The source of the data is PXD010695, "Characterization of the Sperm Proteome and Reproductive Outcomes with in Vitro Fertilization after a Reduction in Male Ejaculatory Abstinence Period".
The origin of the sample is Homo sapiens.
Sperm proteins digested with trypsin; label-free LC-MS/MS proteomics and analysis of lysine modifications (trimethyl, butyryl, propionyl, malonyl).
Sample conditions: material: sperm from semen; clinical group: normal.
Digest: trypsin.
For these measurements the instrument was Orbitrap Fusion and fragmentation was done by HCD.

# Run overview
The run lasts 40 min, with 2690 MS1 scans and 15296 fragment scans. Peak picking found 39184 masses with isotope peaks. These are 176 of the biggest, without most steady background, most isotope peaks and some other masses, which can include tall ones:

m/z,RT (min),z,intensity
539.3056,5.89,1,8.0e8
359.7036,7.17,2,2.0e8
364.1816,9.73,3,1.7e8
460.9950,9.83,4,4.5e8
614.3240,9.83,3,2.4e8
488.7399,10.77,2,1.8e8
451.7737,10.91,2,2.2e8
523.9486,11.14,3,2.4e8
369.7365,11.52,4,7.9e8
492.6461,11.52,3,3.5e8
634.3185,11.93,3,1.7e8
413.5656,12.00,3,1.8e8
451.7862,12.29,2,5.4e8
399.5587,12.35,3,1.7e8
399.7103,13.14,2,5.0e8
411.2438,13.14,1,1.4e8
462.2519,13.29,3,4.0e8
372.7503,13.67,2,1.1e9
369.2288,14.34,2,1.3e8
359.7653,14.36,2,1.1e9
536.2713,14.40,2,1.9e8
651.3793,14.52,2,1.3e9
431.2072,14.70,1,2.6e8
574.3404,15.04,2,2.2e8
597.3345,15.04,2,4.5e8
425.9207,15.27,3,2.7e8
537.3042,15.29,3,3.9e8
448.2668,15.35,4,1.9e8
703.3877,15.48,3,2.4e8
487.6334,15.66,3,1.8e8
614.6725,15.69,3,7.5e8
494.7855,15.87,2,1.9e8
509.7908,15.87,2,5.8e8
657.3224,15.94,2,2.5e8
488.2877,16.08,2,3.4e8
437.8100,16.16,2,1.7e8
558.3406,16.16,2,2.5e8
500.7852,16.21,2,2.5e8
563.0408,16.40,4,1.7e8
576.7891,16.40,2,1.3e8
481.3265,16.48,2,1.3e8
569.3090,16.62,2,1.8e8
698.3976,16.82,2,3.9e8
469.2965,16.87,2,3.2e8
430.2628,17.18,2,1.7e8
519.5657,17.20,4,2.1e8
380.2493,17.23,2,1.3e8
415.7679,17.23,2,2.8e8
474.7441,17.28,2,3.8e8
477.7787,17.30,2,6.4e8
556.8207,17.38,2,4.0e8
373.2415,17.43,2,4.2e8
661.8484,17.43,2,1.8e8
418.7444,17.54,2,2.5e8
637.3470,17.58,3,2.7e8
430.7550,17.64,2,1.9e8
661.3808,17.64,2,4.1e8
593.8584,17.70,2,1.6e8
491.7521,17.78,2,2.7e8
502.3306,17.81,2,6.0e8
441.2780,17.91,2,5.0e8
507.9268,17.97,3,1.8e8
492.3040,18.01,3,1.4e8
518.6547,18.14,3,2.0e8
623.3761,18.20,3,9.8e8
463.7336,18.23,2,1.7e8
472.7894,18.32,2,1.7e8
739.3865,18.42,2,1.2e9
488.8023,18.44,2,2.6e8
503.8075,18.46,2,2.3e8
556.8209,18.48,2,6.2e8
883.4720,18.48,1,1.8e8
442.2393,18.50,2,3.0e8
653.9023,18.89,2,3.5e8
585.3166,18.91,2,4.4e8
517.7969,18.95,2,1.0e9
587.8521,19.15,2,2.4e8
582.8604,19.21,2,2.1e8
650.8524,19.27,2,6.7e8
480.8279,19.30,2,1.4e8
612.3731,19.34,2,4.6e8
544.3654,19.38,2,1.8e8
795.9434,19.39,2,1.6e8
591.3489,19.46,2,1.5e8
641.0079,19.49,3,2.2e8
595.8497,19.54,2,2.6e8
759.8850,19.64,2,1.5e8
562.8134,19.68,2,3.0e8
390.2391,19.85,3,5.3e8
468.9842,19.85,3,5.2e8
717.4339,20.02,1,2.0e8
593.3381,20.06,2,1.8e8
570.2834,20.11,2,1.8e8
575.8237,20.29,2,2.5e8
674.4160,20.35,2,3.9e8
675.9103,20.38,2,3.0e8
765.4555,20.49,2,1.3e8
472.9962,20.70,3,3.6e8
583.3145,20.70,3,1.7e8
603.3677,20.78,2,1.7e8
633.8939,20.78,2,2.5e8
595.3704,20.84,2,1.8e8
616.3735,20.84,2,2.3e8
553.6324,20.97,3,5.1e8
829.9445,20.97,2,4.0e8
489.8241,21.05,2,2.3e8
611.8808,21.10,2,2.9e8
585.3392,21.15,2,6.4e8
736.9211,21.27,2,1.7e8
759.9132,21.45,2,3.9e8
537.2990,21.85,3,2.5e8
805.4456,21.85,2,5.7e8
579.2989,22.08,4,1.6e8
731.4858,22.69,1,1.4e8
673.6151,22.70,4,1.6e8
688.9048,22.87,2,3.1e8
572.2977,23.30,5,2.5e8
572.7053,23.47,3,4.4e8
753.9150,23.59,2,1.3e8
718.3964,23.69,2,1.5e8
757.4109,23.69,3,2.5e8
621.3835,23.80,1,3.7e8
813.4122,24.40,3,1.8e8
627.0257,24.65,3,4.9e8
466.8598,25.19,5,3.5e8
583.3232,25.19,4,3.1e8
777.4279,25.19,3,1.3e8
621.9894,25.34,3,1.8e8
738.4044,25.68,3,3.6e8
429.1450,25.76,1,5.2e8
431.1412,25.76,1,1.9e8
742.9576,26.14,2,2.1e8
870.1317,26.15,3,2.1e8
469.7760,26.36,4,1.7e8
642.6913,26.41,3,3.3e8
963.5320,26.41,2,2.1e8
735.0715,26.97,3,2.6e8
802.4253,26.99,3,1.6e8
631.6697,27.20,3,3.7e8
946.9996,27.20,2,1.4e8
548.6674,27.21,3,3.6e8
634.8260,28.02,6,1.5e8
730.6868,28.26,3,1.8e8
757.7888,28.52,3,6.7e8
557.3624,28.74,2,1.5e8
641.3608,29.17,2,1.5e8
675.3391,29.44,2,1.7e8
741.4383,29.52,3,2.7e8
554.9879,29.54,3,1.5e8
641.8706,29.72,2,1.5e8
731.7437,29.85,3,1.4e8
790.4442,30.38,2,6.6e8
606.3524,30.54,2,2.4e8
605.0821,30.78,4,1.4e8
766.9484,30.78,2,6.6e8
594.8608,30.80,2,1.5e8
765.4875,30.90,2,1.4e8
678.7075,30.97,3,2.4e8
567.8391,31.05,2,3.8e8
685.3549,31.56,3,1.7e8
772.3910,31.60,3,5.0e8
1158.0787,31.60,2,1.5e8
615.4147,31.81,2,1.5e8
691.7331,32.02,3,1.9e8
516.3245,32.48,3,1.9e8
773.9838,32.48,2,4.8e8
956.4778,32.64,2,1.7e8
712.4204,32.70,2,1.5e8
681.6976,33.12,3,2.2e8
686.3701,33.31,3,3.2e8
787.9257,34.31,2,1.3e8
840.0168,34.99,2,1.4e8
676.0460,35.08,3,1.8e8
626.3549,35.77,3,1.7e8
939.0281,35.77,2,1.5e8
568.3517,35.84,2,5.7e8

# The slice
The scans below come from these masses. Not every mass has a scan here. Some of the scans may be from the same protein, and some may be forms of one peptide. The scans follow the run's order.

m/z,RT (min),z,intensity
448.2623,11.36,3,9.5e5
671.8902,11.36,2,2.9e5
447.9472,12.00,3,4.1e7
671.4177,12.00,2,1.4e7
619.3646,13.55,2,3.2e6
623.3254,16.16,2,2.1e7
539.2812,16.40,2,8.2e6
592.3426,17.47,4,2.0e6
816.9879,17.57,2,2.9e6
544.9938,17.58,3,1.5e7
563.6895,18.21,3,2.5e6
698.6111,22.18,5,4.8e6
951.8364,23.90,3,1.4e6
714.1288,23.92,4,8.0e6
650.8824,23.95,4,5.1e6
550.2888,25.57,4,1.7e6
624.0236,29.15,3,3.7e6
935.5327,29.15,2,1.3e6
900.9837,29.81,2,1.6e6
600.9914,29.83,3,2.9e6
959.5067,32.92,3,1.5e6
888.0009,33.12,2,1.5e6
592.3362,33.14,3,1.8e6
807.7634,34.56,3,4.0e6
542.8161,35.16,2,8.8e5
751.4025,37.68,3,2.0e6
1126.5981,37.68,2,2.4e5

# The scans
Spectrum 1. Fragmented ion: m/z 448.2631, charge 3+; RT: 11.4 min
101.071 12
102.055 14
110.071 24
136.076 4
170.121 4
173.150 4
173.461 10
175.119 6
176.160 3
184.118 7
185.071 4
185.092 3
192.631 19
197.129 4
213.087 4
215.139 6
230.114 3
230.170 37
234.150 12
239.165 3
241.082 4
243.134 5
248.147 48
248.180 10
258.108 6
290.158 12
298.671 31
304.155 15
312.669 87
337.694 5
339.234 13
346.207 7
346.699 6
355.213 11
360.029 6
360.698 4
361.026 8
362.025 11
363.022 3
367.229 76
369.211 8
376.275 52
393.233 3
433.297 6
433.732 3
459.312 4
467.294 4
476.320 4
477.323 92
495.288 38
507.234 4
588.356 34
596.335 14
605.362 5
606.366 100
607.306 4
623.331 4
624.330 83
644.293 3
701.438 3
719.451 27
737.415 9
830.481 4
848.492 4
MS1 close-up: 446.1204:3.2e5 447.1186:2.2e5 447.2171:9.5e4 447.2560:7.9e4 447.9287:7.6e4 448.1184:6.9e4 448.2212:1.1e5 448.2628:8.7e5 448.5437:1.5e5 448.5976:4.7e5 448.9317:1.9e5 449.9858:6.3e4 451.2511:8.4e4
First choice: [TMT6plex]-HQEIETK[TMT6plex]
P(correct): 0.99
Source protein: Centriole and centriolar satellite protein OFD1 (OFD1, O75665)
Fragment matches:
ion	m/z
imm. Q	101.071
imm. E	102.055
imm. H	110.071
b1²⁺	184.118
internal-EI-CO	215.139
internal-QE-CO	230.114
cleaved tag	230.170
y2²⁺	239.165
internal-EI	243.134
b2²⁺	248.147
internal-QE	258.108
b3-NH3²⁺	304.155
b3²⁺	312.669
a1	339.234
b4-NH3²⁺	360.698
b1	367.229
b4²⁺	369.211
y1	376.275
b5²⁺	433.732
y2-H2O	459.312
a2	467.294
y2	477.323
b2	495.288
y3-H2O	588.356
a3	596.335
y3	606.366
b3-NH3	607.306
b3	624.330
y4-H2O	701.438
y4	719.451
b4	737.415
y5-H2O	830.481
y5	848.492

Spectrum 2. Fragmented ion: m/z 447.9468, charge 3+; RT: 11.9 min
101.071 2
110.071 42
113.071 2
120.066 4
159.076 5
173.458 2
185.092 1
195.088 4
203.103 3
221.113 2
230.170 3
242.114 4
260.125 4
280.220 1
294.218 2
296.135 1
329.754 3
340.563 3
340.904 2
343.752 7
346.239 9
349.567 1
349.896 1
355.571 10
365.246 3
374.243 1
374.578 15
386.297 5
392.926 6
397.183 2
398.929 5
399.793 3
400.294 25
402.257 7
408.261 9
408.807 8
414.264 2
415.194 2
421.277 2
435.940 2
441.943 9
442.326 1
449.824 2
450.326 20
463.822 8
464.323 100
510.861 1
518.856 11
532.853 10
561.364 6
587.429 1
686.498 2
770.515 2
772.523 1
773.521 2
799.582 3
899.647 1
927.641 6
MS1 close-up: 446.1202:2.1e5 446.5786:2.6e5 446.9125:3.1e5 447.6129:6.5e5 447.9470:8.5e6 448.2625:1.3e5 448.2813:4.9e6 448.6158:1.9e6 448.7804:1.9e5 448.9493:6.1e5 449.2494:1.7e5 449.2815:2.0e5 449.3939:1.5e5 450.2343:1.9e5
First choice: [TMT6plex]-K[TMT6plex]VLQHGTT
P(correct): 0.99
Source protein: Isoform 2 of Sperm acrosome-associated protein 9 (SPACA9, Q96E40-2)
Fragment matches:
ion	m/z
imm. Q	101.071
imm. H	110.071
y1	120.066
internal-GT	159.076
internal-HG	195.088
y2-H2O	203.103
y2	221.113
cleaved tag	230.170
y3-H2O	260.125
b1²⁺	294.218
internal-HGT	296.135
b2²⁺	343.752
y4-H2O	397.183
b3²⁺	400.294
y4	415.194
precursor-H2O³⁺	441.943
b4²⁺	464.323
b5²⁺	532.853
b6²⁺	561.364
b1	587.429
b2	686.498
b3	799.582
a4	899.647
b4	927.641

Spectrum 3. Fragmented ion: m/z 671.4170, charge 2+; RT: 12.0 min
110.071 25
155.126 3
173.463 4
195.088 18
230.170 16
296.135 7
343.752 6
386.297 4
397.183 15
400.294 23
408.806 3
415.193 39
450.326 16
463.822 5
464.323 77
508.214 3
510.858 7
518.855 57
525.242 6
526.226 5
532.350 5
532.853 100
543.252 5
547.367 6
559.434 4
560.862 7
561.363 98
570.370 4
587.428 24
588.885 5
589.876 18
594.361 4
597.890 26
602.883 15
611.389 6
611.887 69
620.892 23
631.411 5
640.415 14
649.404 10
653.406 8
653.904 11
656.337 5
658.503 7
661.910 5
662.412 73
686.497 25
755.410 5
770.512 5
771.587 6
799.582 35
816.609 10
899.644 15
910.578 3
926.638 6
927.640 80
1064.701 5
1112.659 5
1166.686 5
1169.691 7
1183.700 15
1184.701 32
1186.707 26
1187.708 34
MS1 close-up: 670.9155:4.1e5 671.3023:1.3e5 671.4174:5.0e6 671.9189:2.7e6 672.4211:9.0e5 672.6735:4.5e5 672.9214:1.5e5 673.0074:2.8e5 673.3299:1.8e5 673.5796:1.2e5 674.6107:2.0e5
The same neutral mass as scan 2, in a different charge state and at about the same time. Recurring here: scan 2's b1, b2, b3, b4, b4²⁺, b5²⁺, b6²⁺ and y4.
First choice: [TMT6plex]-K[TMT6plex]VLQHGTT
P(correct): 0.99
Source protein: Isoform 2 of Sperm acrosome-associated protein 9 (SPACA9, Q96E40-2)
Fragment matches:
ion	m/z
imm. H	110.071
internal-HG	195.088
cleaved tag	230.170
internal-HGT	296.135
y4-H2O	397.183
y4	415.193
b4²⁺	464.323
y5-H2O	525.242
y5-NH3	526.226
b5²⁺	532.853
y5	543.252
a1	559.434
b6²⁺	561.363
b1	587.428
b7-H2O²⁺	602.883
b7²⁺	611.887
y6	656.337
a2	658.503
precursor-H2O²⁺	662.412
b2	686.497
y7	755.410
a3	771.587
b3	799.582
a4	899.644
b4	927.640
b5	1064.701

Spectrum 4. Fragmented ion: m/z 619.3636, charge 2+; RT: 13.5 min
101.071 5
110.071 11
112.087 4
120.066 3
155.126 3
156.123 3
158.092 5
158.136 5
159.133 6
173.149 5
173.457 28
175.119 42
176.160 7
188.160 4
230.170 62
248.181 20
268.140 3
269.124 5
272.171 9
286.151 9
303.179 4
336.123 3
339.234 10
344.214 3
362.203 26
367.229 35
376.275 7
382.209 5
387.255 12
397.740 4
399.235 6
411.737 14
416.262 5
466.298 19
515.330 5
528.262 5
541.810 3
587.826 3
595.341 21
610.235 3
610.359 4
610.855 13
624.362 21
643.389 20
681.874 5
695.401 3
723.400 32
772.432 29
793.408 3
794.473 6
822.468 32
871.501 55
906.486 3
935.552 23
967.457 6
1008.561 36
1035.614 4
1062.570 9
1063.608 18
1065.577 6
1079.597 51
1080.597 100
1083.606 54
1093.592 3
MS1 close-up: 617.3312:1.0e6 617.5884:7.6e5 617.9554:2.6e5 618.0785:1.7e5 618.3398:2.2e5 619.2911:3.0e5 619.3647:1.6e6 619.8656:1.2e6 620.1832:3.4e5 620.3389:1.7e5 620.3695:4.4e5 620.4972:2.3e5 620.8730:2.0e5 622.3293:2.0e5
First choice: [TMT6plex]-HVEQVLQR
P(correct): 0.99
Source protein: Tyrosine-protein phosphatase non-receptor type 23 (PTPN23, Q9H3S7)
Fragment matches:
ion	m/z
imm. Q	101.071
imm. H	110.071
imm. R-NH3	112.087
y1-NH3	158.092
y1	175.119
cleaved tag	230.170
y2-NH3	286.151
y2	303.179
a1	339.234
b4²⁺	362.203
b1	367.229
y3-NH3	399.235
b5²⁺	411.737
y3	416.262
b2	466.298
y4	515.330
b3	595.341
precursor-H2O²⁺	610.359
precursor-NH3²⁺	610.855
y5	643.389
a4	695.401
b4	723.400
y6	772.432
a5	794.473
b5	822.468
y7	871.501
b6	935.552
a7	1035.614
b7	1063.608

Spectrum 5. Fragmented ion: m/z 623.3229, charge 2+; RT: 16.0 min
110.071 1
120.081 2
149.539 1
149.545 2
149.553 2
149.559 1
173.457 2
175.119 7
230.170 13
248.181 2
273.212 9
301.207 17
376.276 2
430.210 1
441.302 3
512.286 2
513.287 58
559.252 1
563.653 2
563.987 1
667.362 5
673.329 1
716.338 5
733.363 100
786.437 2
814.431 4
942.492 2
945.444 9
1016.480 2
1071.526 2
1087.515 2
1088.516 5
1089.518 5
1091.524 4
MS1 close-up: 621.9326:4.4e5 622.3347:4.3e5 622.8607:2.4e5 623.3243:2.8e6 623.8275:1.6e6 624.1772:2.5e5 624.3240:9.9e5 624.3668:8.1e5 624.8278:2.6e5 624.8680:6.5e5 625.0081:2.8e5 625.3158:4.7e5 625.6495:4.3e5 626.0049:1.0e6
First choice: [TMT6plex]-APDPGFQER
P(correct): 0.99
Source protein: Dipeptidyl peptidase 2 (DPP7, Q9UHL4)
Fragment matches:
ion	m/z
imm. F	120.081
y1	175.119
cleaved tag	230.170
a1	273.212
b1	301.207
internal-PGFQ	430.210
b3	513.287
internal-PGFQE	559.252
b5	667.362
y6-NH3	716.338
y6	733.363
a6	786.437
b6	814.431
b7	942.492
y8	945.444
b8	1071.526

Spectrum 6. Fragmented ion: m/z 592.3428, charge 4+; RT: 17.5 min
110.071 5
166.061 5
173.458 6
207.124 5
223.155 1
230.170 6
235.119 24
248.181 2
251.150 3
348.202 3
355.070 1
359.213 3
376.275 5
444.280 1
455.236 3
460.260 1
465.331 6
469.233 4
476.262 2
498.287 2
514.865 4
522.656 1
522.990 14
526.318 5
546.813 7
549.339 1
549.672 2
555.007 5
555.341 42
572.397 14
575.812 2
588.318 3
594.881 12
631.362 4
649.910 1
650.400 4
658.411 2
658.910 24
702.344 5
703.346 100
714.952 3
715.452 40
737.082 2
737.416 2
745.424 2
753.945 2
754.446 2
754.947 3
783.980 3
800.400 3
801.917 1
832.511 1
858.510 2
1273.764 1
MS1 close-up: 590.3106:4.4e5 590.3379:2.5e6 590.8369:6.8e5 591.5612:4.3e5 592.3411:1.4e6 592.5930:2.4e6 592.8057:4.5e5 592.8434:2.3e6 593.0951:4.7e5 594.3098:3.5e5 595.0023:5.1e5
First choice: none found

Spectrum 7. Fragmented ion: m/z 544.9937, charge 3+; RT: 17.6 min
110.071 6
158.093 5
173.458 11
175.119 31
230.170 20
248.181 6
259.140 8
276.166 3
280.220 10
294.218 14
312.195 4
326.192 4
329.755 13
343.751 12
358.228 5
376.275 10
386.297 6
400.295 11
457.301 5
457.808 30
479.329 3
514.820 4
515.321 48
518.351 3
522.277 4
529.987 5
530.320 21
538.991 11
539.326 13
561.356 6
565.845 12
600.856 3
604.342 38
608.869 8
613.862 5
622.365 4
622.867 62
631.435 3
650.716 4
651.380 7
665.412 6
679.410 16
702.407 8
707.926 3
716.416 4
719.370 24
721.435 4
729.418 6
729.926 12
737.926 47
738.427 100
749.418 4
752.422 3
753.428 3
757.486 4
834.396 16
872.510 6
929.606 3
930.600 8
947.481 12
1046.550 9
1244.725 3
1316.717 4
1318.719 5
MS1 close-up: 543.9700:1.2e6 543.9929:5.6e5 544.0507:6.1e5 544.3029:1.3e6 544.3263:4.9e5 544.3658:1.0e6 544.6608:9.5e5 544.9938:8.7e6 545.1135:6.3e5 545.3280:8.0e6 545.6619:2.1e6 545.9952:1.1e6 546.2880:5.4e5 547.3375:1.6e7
First choice: [TMT6plex]-K[TMT6plex]VIDDTNITR
P(correct): 0.99
Source protein: Keratin, type I cytoskeletal 18 (KRT18, P05783) (or a close relative)
Fragment matches:
ion	m/z
y1-NH3	158.093
y1	175.119
cleaved tag	230.170
y2-NH3	259.140
y2	276.166
b1²⁺	294.218
b2²⁺	343.751
b3²⁺	400.295
b4²⁺	457.808
b5²⁺	515.321
precursor-H2O³⁺	538.991
precursor-H2O³⁺+i	539.326
b6²⁺	565.845
y5	604.342
b7-H2O²⁺	613.862
b7²⁺	622.867
b8²⁺	679.410
y6	719.370
b9²⁺	729.926
y7	834.396
y8	947.481
y9	1046.550
b7	1244.725

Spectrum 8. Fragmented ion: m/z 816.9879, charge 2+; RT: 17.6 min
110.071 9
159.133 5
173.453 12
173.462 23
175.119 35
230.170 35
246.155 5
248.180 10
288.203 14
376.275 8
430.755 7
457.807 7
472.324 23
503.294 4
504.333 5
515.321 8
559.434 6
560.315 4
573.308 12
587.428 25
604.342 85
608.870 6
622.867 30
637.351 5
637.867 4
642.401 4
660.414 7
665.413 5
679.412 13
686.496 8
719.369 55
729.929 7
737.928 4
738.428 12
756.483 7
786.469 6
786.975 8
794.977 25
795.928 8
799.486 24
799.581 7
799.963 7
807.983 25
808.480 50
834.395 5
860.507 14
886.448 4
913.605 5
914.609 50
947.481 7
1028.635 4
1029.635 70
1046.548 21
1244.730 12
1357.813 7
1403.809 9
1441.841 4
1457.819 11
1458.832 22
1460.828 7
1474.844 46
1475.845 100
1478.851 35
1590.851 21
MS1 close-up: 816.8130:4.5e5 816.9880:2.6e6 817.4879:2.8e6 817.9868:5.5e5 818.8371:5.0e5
Same neutral mass as scan 7, in a different charge state and at about the same time. Recurring here: that scan's b8²⁺, b9²⁺, y1, y5, y6, y7, y8 and y9.
First choice: [TMT6plex]-K[TMT6plex]VIDDTNITR
P(correct): 0.99
Source protein: Keratin, type I cytoskeletal 18 (KRT18, P05783) (or a close relative)
Fragment matches:
ion	m/z
y1	175.119
cleaved tag	230.170
y4	503.294
b5²⁺	515.321
a1	559.434
b1	587.428
y5	604.342
b7²⁺	622.867
b8²⁺	679.412
b2	686.496
y6	719.369
b9²⁺	729.929
b3	799.581
precursor-H2O²⁺	807.983
precursor-NH3²⁺	808.480
y7	834.395
b4	914.609
y8	947.481
b5	1029.635
y9	1046.548
b7	1244.730
b8	1357.813
b9-NH3	1441.841

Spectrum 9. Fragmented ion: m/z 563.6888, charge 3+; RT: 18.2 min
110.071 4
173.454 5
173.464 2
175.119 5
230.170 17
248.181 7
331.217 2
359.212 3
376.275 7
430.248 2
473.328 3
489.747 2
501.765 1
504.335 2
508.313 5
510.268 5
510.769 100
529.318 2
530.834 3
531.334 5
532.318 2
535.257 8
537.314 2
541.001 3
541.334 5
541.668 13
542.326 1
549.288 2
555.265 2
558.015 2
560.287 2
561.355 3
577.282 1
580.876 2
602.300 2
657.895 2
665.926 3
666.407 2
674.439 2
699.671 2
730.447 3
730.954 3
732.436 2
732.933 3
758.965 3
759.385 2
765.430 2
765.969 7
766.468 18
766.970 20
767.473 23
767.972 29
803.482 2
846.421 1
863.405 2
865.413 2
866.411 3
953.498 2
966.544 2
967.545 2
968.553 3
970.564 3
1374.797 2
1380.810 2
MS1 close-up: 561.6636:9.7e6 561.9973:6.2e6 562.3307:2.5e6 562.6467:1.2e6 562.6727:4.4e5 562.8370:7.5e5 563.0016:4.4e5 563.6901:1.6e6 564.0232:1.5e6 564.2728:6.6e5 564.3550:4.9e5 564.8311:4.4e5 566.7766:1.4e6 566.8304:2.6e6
First choice: [TMT6plex]-EAVK[TMT6plex]ELGQK[TMT6plex]
P(correct): 0.90
Source protein: Tubulin polymerization-promoting protein family member 2 (TPPP2, P59282)
Fragment matches:
ion	m/z
cleaved tag	230.170
a1	331.217
b1	359.212
y1	376.275
b2	430.248
y2	504.335
b5²⁺	508.313
b3	529.318
precursor-NH3³⁺	558.015
y3	561.355
y6²⁺	580.876
y8²⁺	665.926
y4	674.439
y5	803.482

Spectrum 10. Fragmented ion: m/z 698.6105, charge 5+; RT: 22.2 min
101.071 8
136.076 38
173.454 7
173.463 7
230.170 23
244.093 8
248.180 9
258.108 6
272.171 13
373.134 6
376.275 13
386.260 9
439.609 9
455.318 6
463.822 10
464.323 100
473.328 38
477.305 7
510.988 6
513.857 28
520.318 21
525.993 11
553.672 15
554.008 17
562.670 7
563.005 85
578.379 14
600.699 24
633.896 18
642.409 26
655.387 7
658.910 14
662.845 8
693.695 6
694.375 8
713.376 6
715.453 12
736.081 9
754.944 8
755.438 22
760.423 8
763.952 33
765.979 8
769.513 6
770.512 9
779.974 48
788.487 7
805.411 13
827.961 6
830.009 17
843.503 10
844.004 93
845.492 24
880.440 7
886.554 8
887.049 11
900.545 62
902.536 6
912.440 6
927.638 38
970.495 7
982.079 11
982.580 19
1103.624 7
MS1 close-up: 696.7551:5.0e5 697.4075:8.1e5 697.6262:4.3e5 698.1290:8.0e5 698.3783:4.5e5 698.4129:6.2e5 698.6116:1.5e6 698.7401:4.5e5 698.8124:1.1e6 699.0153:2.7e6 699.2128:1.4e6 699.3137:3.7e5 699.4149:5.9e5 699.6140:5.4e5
First choice: [TMT6plex]-K[TMT6plex]K[TMT6plex]NEELEQLYQDQEVPK[TMT6plex]PK[TMT6plex]
P(correct): 0.99
Source protein: Pyridoxine-5'-phosphate oxidase (PNPO, Q9NVS9)
Fragment matches:
ion	m/z
imm. Q	101.071
imm. Y	136.076
cleaved tag	230.170
internal-NE	244.093
internal-EQ	258.108
internal-NEE	373.134
y1	376.275
b5³⁺	439.609
y2-H2O	455.318
y4²⁺	464.323
y2	473.328
b6³⁺	477.305
y5²⁺	513.857
b7³⁺	520.318
b8³⁺	563.005
y6²⁺	578.379
b9³⁺	600.699
y7-NH3²⁺	633.896
y7²⁺	642.409
b5²⁺	658.910
b6²⁺	715.453
b12³⁺	736.081
y9-H2O²⁺	754.944
y9-NH3²⁺	755.438
y9²⁺	763.952
b7²⁺	779.974
b8²⁺	844.004
b9²⁺	900.545
y4	927.638
b10²⁺	982.079
b10²⁺+i	982.580
b12²⁺	1103.624

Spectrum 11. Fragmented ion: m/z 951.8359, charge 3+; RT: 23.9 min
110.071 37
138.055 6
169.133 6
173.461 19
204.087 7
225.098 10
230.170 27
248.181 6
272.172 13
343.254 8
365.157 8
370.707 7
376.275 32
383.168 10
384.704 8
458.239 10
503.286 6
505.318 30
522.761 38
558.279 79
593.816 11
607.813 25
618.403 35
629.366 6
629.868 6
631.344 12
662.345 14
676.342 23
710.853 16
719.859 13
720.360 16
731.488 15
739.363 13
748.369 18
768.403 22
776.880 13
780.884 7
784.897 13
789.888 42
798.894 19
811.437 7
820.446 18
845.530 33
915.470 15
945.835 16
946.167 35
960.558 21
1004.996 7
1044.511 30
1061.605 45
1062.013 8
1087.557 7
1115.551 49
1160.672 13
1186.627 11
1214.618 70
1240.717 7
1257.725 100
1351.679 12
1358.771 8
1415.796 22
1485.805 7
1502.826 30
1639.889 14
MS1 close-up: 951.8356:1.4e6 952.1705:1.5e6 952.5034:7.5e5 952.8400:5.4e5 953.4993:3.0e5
First choice: [TMT6plex]-LC[Carbamidomethyl]QHFEAVHSGTPVTN[Deamidated]NLLEK[TMT6plex]
P(correct): 0.98
Source protein: Isoform 2 of Sperm acrosome-associated protein 9 (SPACA9, Q96E40-2) (or a close relative)
Fragment matches:
ion	m/z
imm. H	110.071
internal-HS	225.098
cleaved tag	230.170
b1	343.254
y1	376.275
internal-HSGT	383.168
b4²⁺	384.704
b5²⁺	458.239
b2	503.286
y2	505.318
b6²⁺	522.761
b7²⁺	558.279
b8²⁺	607.813
y3	618.403
y9²⁺	629.366
y9²⁺+i	629.868
b3	631.344
b9²⁺	676.342
b10-H2O²⁺	710.853
b10²⁺	719.859
b10²⁺+i	720.360
y4	731.488
b11-H2O²⁺	739.363
b11²⁺	748.369
b4	768.403
b12-H2O²⁺	789.888
b12²⁺	798.894
y13-H2O²⁺	811.437
y13²⁺	820.446
y5	845.530
b5	915.470
precursor-H2O³⁺	945.835
precursor-NH3³⁺	946.167
y6	960.558
b16²⁺	1004.996
b6	1044.511
y7	1061.605
b17²⁺	1062.013
a7	1087.557
b7	1115.551
y8	1160.672
a8	1186.627
b8	1214.618
y9	1257.725
b9	1351.679
y10	1358.771
y11	1415.796
y12-NH3	1485.805
y12	1502.826
y13	1639.889

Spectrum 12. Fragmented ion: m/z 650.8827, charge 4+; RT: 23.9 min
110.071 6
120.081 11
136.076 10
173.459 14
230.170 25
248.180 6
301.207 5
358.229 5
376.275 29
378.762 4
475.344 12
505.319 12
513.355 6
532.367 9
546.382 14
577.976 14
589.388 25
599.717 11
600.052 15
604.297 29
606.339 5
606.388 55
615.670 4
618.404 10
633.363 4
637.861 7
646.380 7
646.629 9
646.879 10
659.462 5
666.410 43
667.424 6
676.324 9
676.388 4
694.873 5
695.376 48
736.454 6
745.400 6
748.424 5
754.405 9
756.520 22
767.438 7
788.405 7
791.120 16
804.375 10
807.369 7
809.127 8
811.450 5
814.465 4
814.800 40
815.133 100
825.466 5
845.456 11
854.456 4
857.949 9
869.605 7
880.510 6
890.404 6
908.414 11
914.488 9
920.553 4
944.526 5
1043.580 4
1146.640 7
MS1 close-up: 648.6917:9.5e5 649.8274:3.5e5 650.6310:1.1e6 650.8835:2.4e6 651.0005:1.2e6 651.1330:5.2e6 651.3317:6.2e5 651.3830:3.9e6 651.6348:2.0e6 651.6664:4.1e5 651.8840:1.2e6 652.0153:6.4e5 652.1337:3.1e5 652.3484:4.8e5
First choice: [TMT6plex]-AMGDAEIK[TMT6plex]DGERLPLAVK[TMT6plex]
P(correct): 0.99
Source protein: Coatomer subunit beta' (COPB2, P35606)
Fragment matches:
ion	m/z
cleaved tag	230.170
b1	301.207
y1	376.275
y5²⁺	378.762
y2	475.344
y7²⁺	513.355
y3	546.382
b12³⁺	577.976
y12³⁺	599.717
y12³⁺+i	600.052
b4	604.297
y9²⁺	606.388
b13³⁺	615.670
b8²⁺	637.861
precursor-H2O⁴⁺	646.380
precursor-NH3⁴⁺	646.629
precursor-NH3⁴⁺+i	646.879
y4	659.462
y14³⁺	666.410
b9²⁺	695.376
y5	756.520
y17³⁺	767.438
b11²⁺	788.405
b6	804.375
b12-NH3²⁺	857.949
y6	869.605
b13-NH3²⁺	914.488

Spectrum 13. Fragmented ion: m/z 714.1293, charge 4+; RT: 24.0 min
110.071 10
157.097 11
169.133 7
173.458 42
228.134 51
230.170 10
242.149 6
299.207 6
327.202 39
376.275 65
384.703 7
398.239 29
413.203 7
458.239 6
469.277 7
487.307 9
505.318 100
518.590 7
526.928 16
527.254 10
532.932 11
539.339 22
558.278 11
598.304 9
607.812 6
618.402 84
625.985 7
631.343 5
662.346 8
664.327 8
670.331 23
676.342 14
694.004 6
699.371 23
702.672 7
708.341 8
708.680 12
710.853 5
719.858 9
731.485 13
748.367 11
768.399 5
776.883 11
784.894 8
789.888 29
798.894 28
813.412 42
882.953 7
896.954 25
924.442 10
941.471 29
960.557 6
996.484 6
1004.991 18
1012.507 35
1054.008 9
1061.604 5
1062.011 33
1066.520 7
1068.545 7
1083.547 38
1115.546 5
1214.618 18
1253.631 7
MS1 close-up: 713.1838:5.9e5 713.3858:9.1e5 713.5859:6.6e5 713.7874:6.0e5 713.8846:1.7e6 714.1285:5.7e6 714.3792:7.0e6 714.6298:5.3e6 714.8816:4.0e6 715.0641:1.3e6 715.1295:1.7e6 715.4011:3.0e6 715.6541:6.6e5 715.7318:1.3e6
The same neutral mass as scan 11, at another charge and at about the same time. The peaks in common include scan 11's b16²⁺, b17²⁺, y1, y2, y3, y4, y6 and y7.
First choice: [TMT6plex]-LC[Carbamidomethyl]QHFEAVHSGTPVTN[Deamidated]NLLEK[TMT6plex]
P(correct): 0.85
Close rivals: [TMT6plex]-LC[Carbamidomethyl]QHFEAVHSGTPVTNN[Deamidated]LLEK[TMT6plex] (0.15)
The doubt is over which residue is modified.
Source protein: Isoform 2 of Sperm acrosome-associated protein 9 (SPACA9, Q96E40-2) (or a close relative)
Fragment matches for the first candidate:
ion	m/z
imm. H	110.071
internal-NL	228.134
cleaved tag	230.170
y1	376.275
b4²⁺	384.703
internal-PVTN[Deamidated]	413.203
b5²⁺	458.239
y2-H2O	487.307
y2	505.318
b12³⁺	532.932
b7²⁺	558.278
b14³⁺	598.304
b8²⁺	607.812
y3	618.402
b3	631.343
b16³⁺	670.331
b9²⁺	676.342
b17³⁺	708.341
b17³⁺+i	708.680
b10-H2O²⁺	710.853
b10²⁺	719.858
y4	731.485
b11²⁺	748.367
b4	768.399
b12-H2O²⁺	789.888
b12²⁺	798.894
b14²⁺	896.954
y6	960.557
b16-NH3²⁺	996.484
b16²⁺	1004.991
y7	1061.604
b17²⁺	1062.011
b7	1115.546
b8	1214.618

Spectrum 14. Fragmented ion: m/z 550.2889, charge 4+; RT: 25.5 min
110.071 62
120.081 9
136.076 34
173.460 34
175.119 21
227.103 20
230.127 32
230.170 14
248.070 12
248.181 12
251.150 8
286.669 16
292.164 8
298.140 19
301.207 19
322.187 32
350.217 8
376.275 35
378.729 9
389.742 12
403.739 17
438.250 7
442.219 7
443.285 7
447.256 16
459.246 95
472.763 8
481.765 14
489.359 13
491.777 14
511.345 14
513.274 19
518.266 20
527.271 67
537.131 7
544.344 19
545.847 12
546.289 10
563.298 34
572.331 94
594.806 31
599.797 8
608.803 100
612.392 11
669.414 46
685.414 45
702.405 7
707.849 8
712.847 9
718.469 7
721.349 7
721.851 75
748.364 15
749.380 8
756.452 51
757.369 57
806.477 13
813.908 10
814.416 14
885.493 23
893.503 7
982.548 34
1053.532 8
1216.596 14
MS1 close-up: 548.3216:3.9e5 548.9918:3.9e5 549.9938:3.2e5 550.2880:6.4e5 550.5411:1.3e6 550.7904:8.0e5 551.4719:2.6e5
First choice: [TMT6plex]-APLTGHSC[Carbamidomethyl]YPEALLHFR
P(correct): 0.99
Source protein: Legumain (LGMN, Q99538)
Fragment matches:
ion	m/z
imm. H	110.071
imm. F	120.081
imm. Y	136.076
y1	175.119
internal-PE	227.103
y3²⁺	230.127
cleaved tag	230.170
internal-SC[Carbamidomethyl]	248.070
internal-LH	251.150
y4²⁺	286.669
internal-PEA	298.140
b1	301.207
y2	322.187
y6²⁺	378.729
b6²⁺	403.739
b7-H2O²⁺	438.250
y3-NH3	442.219
b7²⁺	447.256
y3	459.246
y8²⁺	491.777
b3	511.345
b8-H2O²⁺	518.266
b8²⁺	527.271
y4	572.331
b9-H2O²⁺	599.797
b9²⁺	608.803
b4	612.392
b5	669.414
y5	685.414
b11-H2O²⁺	712.847
b11²⁺	721.851
b12-H2O²⁺	748.364
y6	756.452
b12²⁺	757.369
b6	806.477
b13²⁺	813.908
b13²⁺+i	814.416
y7	885.493
b7	893.503
y8	982.548
b8	1053.532
b9	1216.596

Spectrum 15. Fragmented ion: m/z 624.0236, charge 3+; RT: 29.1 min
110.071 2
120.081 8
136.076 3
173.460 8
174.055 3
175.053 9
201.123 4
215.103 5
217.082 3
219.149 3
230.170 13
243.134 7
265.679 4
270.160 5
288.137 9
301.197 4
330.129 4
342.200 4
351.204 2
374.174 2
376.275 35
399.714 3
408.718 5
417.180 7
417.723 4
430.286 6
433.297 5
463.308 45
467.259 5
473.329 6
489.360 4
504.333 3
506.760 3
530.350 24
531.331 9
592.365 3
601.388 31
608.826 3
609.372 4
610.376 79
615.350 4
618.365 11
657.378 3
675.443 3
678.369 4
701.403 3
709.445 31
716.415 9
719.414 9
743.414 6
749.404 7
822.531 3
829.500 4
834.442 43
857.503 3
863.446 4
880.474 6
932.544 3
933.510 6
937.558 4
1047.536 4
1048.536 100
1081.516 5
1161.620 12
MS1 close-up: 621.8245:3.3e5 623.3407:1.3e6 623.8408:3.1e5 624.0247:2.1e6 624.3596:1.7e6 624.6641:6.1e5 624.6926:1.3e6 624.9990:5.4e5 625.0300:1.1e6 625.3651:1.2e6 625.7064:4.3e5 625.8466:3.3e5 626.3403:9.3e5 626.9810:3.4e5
First choice: [TMT6plex]-TVTSTDVDIVFSK[TMT6plex]
P(correct): 0.99
Source protein: Tubulin polymerization-promoting protein family member 2 (TPPP2, P59282)
Fragment matches:
ion	m/z
imm. F	120.081
internal-VT	201.123
internal-DV	215.103
internal-TD	217.082
cleaved tag	230.170
internal-DVD	330.129
y1	376.275
b2	430.286
y2	463.308
b3	531.331
y3-H2O	592.365
y3	610.376
b4	618.365
b5-H2O	701.403
y4	709.445
b5	719.414
y5	822.531
b6	834.442
b7	933.510
y6	937.558
b8	1048.536
b9	1161.620

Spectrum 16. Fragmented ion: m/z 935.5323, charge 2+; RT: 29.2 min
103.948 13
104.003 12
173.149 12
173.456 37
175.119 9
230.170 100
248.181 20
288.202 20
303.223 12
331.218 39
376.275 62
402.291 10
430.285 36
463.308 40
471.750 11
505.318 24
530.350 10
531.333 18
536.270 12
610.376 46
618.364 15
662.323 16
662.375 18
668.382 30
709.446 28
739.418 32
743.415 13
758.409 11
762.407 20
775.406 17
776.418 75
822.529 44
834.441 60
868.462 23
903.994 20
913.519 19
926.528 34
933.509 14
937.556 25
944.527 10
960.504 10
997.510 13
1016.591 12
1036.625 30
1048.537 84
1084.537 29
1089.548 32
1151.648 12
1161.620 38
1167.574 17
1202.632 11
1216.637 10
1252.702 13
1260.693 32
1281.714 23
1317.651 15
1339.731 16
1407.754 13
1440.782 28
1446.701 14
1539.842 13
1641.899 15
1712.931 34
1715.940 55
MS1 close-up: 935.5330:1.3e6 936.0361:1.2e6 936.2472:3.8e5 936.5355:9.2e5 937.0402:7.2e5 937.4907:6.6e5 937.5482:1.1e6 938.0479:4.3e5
The same neutral mass as scan 15, at another charge and at about the same time. The peaks in common include scan 15's b8, b9, y1, y2, y3, y4, y5 and y6.
First choice: [TMT6plex]-TVTSTDVDIVFSK[TMT6plex]
P(correct): 0.99
Source protein: Tubulin polymerization-promoting protein family member 2 (TPPP2, P59282)
Fragment matches:
ion	m/z
cleaved tag	230.170
a1	303.223
b1	331.218
y1	376.275
a2	402.291
b2	430.285
y2	463.308
b3	531.333
y3	610.376
b4	618.364
y4	709.446
y5	822.529
b6	834.441
precursor-H2O²⁺	926.528
b7	933.509
y6	937.556
y7	1036.625
b8	1048.537
y8	1151.648
b9	1161.620
y9	1252.702
b10	1260.693
y10	1339.731
b11	1407.754
y11	1440.782
y12	1539.842

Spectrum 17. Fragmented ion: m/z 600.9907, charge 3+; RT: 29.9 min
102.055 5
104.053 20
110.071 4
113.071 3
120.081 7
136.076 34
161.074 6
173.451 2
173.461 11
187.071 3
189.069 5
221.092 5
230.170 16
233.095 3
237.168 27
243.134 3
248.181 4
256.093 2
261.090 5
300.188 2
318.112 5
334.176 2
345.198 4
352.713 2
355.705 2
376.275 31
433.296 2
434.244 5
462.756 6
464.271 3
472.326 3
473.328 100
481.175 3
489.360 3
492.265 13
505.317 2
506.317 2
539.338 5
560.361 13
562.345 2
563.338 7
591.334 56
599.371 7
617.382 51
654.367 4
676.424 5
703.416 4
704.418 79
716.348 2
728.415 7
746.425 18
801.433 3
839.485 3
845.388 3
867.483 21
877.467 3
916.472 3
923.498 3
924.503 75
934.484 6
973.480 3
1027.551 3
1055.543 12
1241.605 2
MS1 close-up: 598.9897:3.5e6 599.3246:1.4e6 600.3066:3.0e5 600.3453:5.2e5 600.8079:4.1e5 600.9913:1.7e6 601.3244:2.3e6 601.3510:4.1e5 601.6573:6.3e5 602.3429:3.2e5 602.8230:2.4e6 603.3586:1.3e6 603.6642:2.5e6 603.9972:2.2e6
First choice: [TMT6plex]-DFVIYGMEGSPK[TMT6plex]
P(correct): 0.99
Source protein: SUN domain-containing protein 5 (SUN5, Q8TC36)
Fragment matches:
ion	m/z
imm. E	102.055
imm. M	104.053
imm. F	120.081
imm. Y	136.076
internal-GM-CO	161.074
internal-EG	187.071
internal-GM	189.069
internal-YG	221.092
cleaved tag	230.170
internal-ME-CO	233.095
y2²⁺	237.168
internal-ME	261.090
y4-H2O²⁺	300.188
internal-GME	318.112
internal-IYG	334.176
b1	345.198
y1	376.275
a2	464.271
y2	473.328
internal-YGME	481.175
b2	492.265
y3	560.361
a3	563.338
b3	591.334
y4-H2O	599.371
y4	617.382
a4	676.424
b4	704.418
y5-H2O	728.415
y5	746.425
a5	839.485
b5	867.483
y6	877.467
y7-H2O	916.472
b6	924.503
y7	934.484
a7	1027.551
b7	1055.543
b9	1241.605

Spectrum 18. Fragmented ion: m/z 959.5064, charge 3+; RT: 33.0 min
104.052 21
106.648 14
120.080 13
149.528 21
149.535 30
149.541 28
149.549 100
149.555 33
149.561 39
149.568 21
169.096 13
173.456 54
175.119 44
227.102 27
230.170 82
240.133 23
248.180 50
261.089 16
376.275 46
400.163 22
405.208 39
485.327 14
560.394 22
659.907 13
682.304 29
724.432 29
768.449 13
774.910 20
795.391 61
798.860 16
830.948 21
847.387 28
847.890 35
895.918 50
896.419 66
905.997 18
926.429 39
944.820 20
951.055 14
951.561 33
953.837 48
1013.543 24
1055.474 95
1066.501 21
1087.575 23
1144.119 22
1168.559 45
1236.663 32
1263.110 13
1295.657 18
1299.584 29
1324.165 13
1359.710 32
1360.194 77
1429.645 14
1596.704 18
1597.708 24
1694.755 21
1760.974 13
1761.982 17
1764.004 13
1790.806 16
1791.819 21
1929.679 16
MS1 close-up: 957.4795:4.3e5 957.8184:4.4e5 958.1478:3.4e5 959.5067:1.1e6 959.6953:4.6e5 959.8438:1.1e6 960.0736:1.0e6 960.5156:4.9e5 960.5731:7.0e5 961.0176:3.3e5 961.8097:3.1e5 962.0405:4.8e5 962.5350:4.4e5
First choice: [TMT6plex]-GPTLTVYK[TMT6plex]ESFESQFLADTER
P(correct): 0.90
Source protein: Cullin-1 (CUL1, Q13616)
Fragment matches:
ion	m/z
imm. F	120.080
y1	175.119
cleaved tag	230.170
y3	405.208
b8²⁺	659.907
b9²⁺	724.432
b12²⁺	905.997
precursor-NH3³⁺	953.837
b14²⁺	1013.543
y9	1066.501
b18²⁺	1236.663
y20²⁺	1295.657
y12	1429.645

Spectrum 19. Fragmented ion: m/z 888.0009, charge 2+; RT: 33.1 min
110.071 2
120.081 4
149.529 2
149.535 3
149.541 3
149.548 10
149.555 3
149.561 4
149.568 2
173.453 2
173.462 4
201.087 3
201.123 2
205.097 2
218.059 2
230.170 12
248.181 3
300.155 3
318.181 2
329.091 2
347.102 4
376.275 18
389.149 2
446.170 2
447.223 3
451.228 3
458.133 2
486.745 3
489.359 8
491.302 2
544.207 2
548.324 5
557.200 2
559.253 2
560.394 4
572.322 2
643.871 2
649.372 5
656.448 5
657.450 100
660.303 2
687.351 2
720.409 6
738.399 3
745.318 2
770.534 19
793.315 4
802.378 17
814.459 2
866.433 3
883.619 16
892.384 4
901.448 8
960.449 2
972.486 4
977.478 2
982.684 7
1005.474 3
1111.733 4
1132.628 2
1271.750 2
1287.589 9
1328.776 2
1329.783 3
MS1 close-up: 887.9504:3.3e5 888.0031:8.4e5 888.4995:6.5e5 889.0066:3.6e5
First choice: FGLEGC[Carbamidomethyl]EVLIPALK[TMT6plex]
P(correct): 0.99
Source protein: 2-oxoglutarate dehydrogenase complex component E1 (OGDH, Q02218)
Fragment matches:
ion	m/z
imm. F	120.081
b2	205.097
internal-GC[Carbamidomethyl]	218.059
cleaved tag	230.170
internal-GLE	300.155
b3	318.181
internal-EGC[Carbamidomethyl]-H2O	329.091
internal-EGC[Carbamidomethyl]	347.102
y1	376.275
internal-C[Carbamidomethyl]EV	389.149
internal-GC[Carbamidomethyl]EV	446.170
b4	447.223
y2	489.359
y3	560.394
y4	657.450
y11-H2O²⁺	720.409
y5	770.534
b7	793.315
y13²⁺	814.459
y6	883.619
b8	892.384
a9	977.478
y7	982.684
b9	1005.474
y8	1111.733
y9	1271.750
y10	1328.776
y10+i	1329.783

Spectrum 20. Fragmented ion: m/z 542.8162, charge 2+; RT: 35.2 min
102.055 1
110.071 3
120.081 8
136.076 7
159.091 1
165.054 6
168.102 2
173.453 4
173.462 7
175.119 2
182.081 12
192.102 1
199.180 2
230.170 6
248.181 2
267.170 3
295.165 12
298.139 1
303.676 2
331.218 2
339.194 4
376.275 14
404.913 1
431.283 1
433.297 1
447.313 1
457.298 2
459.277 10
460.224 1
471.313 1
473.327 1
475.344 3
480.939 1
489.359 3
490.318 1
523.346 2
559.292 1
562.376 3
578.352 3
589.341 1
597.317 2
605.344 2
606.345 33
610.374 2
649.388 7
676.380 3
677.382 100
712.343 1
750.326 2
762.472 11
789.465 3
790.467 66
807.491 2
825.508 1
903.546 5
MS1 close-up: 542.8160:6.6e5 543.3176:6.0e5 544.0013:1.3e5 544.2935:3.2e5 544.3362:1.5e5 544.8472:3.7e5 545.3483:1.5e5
First choice: [TMT6plex]-TGAFALLY
P(correct): 0.99
Source protein: Tyrosine-protein phosphatase non-receptor type 23 (PTPN23, Q9H3S7)
Fragment matches:
ion	m/z
imm. F	120.081
imm. Y	136.076
y1	182.081
cleaved tag	230.170
y2	295.165
b1	331.218
a3	431.283
b3	459.277
a4	578.352
b4	606.345
a5	649.388
b5	677.382
a6	762.472
b6	790.467
b7	903.546

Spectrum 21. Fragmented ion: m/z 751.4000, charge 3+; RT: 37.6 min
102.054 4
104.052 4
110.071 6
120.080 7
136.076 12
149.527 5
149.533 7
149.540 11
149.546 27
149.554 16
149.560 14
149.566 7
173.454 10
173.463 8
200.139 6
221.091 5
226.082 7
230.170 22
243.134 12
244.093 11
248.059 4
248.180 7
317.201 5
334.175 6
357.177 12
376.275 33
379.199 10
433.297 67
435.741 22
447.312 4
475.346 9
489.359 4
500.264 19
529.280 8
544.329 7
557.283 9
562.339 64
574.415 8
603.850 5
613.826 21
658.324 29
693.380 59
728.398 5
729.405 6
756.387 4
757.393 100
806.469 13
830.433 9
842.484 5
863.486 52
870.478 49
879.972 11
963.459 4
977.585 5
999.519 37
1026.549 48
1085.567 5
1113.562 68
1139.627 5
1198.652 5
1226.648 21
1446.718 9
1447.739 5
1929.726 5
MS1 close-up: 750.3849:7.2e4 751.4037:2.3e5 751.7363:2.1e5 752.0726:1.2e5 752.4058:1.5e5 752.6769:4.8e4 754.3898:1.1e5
First choice: [TMT6plex]-SPDEVLENIYGLMEGK[TMT6plex]
P(correct): 0.99
Source protein: Tubulin polymerization-promoting protein family member 2 (TPPP2, P59282)
Fragment matches:
ion	m/z
imm. E	102.054
imm. M	104.052
imm. Y	136.076
internal-YG	221.091
internal-EN-H2O	226.082
cleaved tag	230.170
internal-LE	243.134
internal-EN	244.093
b1	317.201
internal-IYG	334.175
internal-LEN	357.177
y1	376.275
y2	433.297
b3	529.280
y3-H2O	544.329
y3	562.339
b4	658.324
y4	693.380
b5	757.393
y5	806.469
a6	842.484
y6	863.486
b6	870.478
b7	999.519
y7	1026.549
a8	1085.567
b8	1113.562
y8	1139.627
a9	1198.652
b9	1226.648
b11	1446.718

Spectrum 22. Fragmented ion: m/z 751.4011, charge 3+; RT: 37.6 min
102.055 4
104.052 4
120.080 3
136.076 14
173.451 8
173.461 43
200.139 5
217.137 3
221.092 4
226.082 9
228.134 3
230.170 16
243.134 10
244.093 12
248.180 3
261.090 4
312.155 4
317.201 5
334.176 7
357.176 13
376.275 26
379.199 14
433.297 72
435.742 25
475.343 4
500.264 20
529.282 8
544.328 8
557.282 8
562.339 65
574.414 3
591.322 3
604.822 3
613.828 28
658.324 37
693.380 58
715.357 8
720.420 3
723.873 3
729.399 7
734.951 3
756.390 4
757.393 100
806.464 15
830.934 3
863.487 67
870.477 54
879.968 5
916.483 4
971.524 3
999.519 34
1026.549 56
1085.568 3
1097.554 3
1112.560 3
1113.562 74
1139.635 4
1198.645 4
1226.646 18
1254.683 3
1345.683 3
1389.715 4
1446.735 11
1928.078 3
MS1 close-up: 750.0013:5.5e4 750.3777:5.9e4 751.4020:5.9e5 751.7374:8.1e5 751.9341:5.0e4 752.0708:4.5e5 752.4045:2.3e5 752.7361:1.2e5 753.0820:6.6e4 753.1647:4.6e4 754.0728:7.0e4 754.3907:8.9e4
Same precursor as scan 21 and at about the same time. The peaks in common include scan 21's y1, y2, y3, y4, y5, y6, y7 and y8.
First choice: [TMT6plex]-SPDEVLENIYGLMEGK[TMT6plex]
P(correct): 0.99
Source protein: Tubulin polymerization-promoting protein family member 2 (TPPP2, P59282)
Fragment matches:
ion	m/z
imm. E	102.055
imm. M	104.052
imm. Y	136.076
internal-NI-CO	200.139
internal-YG	221.092
internal-EN-H2O	226.082
internal-NI	228.134
cleaved tag	230.170
internal-LE	243.134
internal-EN	244.093
internal-ME	261.090
b1	317.201
internal-IYG	334.176
internal-LEN	357.176
y1	376.275
y2	433.297
b3	529.282
y3-H2O	544.328
y3	562.339
b4	658.324
y4	693.380
a5	729.399
b5	757.393
y5	806.464
y6	863.487
b6	870.477
a7	971.524
b7	999.519
y7	1026.549
a8	1085.568
b8	1113.562
y8	1139.635
a9	1198.645
b9	1226.646
b10	1389.715
b11	1446.735

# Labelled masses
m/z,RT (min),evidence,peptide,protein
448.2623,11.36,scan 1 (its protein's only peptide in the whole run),[TMT6plex]-HQEIETK[TMT6plex],OFD1 (rests on one peptide)
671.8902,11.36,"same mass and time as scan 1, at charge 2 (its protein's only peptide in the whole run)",[TMT6plex]-HQEIETK[TMT6plex],OFD1 (rests on one peptide)
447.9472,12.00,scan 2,[TMT6plex]-K[TMT6plex]VLQHGTT,SPACA9
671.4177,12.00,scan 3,[TMT6plex]-K[TMT6plex]VLQHGTT,SPACA9
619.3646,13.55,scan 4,[TMT6plex]-HVEQVLQR,PTPN23
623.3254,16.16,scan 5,[TMT6plex]-APDPGFQER,DPP7
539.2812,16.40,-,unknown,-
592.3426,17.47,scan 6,unknown,-
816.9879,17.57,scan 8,[TMT6plex]-K[TMT6plex]VIDDTNITR,KRT18 (or a close relative)
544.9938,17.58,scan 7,[TMT6plex]-K[TMT6plex]VIDDTNITR,KRT18 (or a close relative)
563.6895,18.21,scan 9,[TMT6plex]-EAVK[TMT6plex]ELGQK[TMT6plex],TPPP2
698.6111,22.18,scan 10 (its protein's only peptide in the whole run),[TMT6plex]-K[TMT6plex]K[TMT6plex]NEELEQLYQDQEVPK[TMT6plex]PK[TMT6plex],PNPO (rests on one peptide)
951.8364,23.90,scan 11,[TMT6plex]-LC[Carbamidomethyl]QHFEAVHSGTPVTN[Deamidated]NLLEK[TMT6plex],SPACA9 (or a close relative)
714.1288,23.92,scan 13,[TMT6plex]-LC[Carbamidomethyl]QHFEAVHSGTPVTN[Deamidated]NLLEK[TMT6plex] (site uncertain),SPACA9 (or a close relative)
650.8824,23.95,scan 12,[TMT6plex]-AMGDAEIK[TMT6plex]DGERLPLAVK[TMT6plex],COPB2
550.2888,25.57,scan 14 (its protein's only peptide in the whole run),[TMT6plex]-APLTGHSC[Carbamidomethyl]YPEALLHFR,LGMN (rests on one peptide)
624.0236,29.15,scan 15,[TMT6plex]-TVTSTDVDIVFSK[TMT6plex],TPPP2
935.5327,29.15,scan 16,[TMT6plex]-TVTSTDVDIVFSK[TMT6plex],TPPP2
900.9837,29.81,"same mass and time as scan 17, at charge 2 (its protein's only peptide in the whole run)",[TMT6plex]-DFVIYGMEGSPK[TMT6plex],SUN5 (rests on one peptide)
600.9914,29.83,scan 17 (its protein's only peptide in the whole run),[TMT6plex]-DFVIYGMEGSPK[TMT6plex],SUN5 (rests on one peptide)
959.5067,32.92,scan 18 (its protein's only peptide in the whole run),[TMT6plex]-GPTLTVYK[TMT6plex]ESFESQFLADTER,CUL1 (rests on one peptide)
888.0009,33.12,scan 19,FGLEGC[Carbamidomethyl]EVLIPALK[TMT6plex],OGDH
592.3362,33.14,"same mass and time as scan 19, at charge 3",FGLEGC[Carbamidomethyl]EVLIPALK[TMT6plex],OGDH
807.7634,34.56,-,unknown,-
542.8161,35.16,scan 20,[TMT6plex]-TGAFALLY,PTPN23
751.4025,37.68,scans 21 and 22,[TMT6plex]-SPDEVLENIYGLMEGK[TMT6plex],TPPP2
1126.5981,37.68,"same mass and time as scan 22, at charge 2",[TMT6plex]-SPDEVLENIYGLMEGK[TMT6plex],TPPP2

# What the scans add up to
- Scans 2, 3, 11 and 13: 2 peptides of Isoform 2 of Sperm acrosome-associated protein 9 (SPACA9, Q96E40-2). These scans cover residues 79-99 and 161-168 of its 168 residues. 1 of the peptides could also come from a close relative.
- Scans 4 and 20: 2 peptides of Tyrosine-protein phosphatase non-receptor type 23 (PTPN23, Q9H3S7). These scans cover residues 1399-1406 and 1452-1459 of its 1636 residues.
- Scans 9, 15, 16, 21 and 22: 3 peptides of Tubulin polymerization-promoting protein family member 2 (TPPP2, P59282). These scans cover residues 44-56, 72-80 and 86-101 of its 170 residues.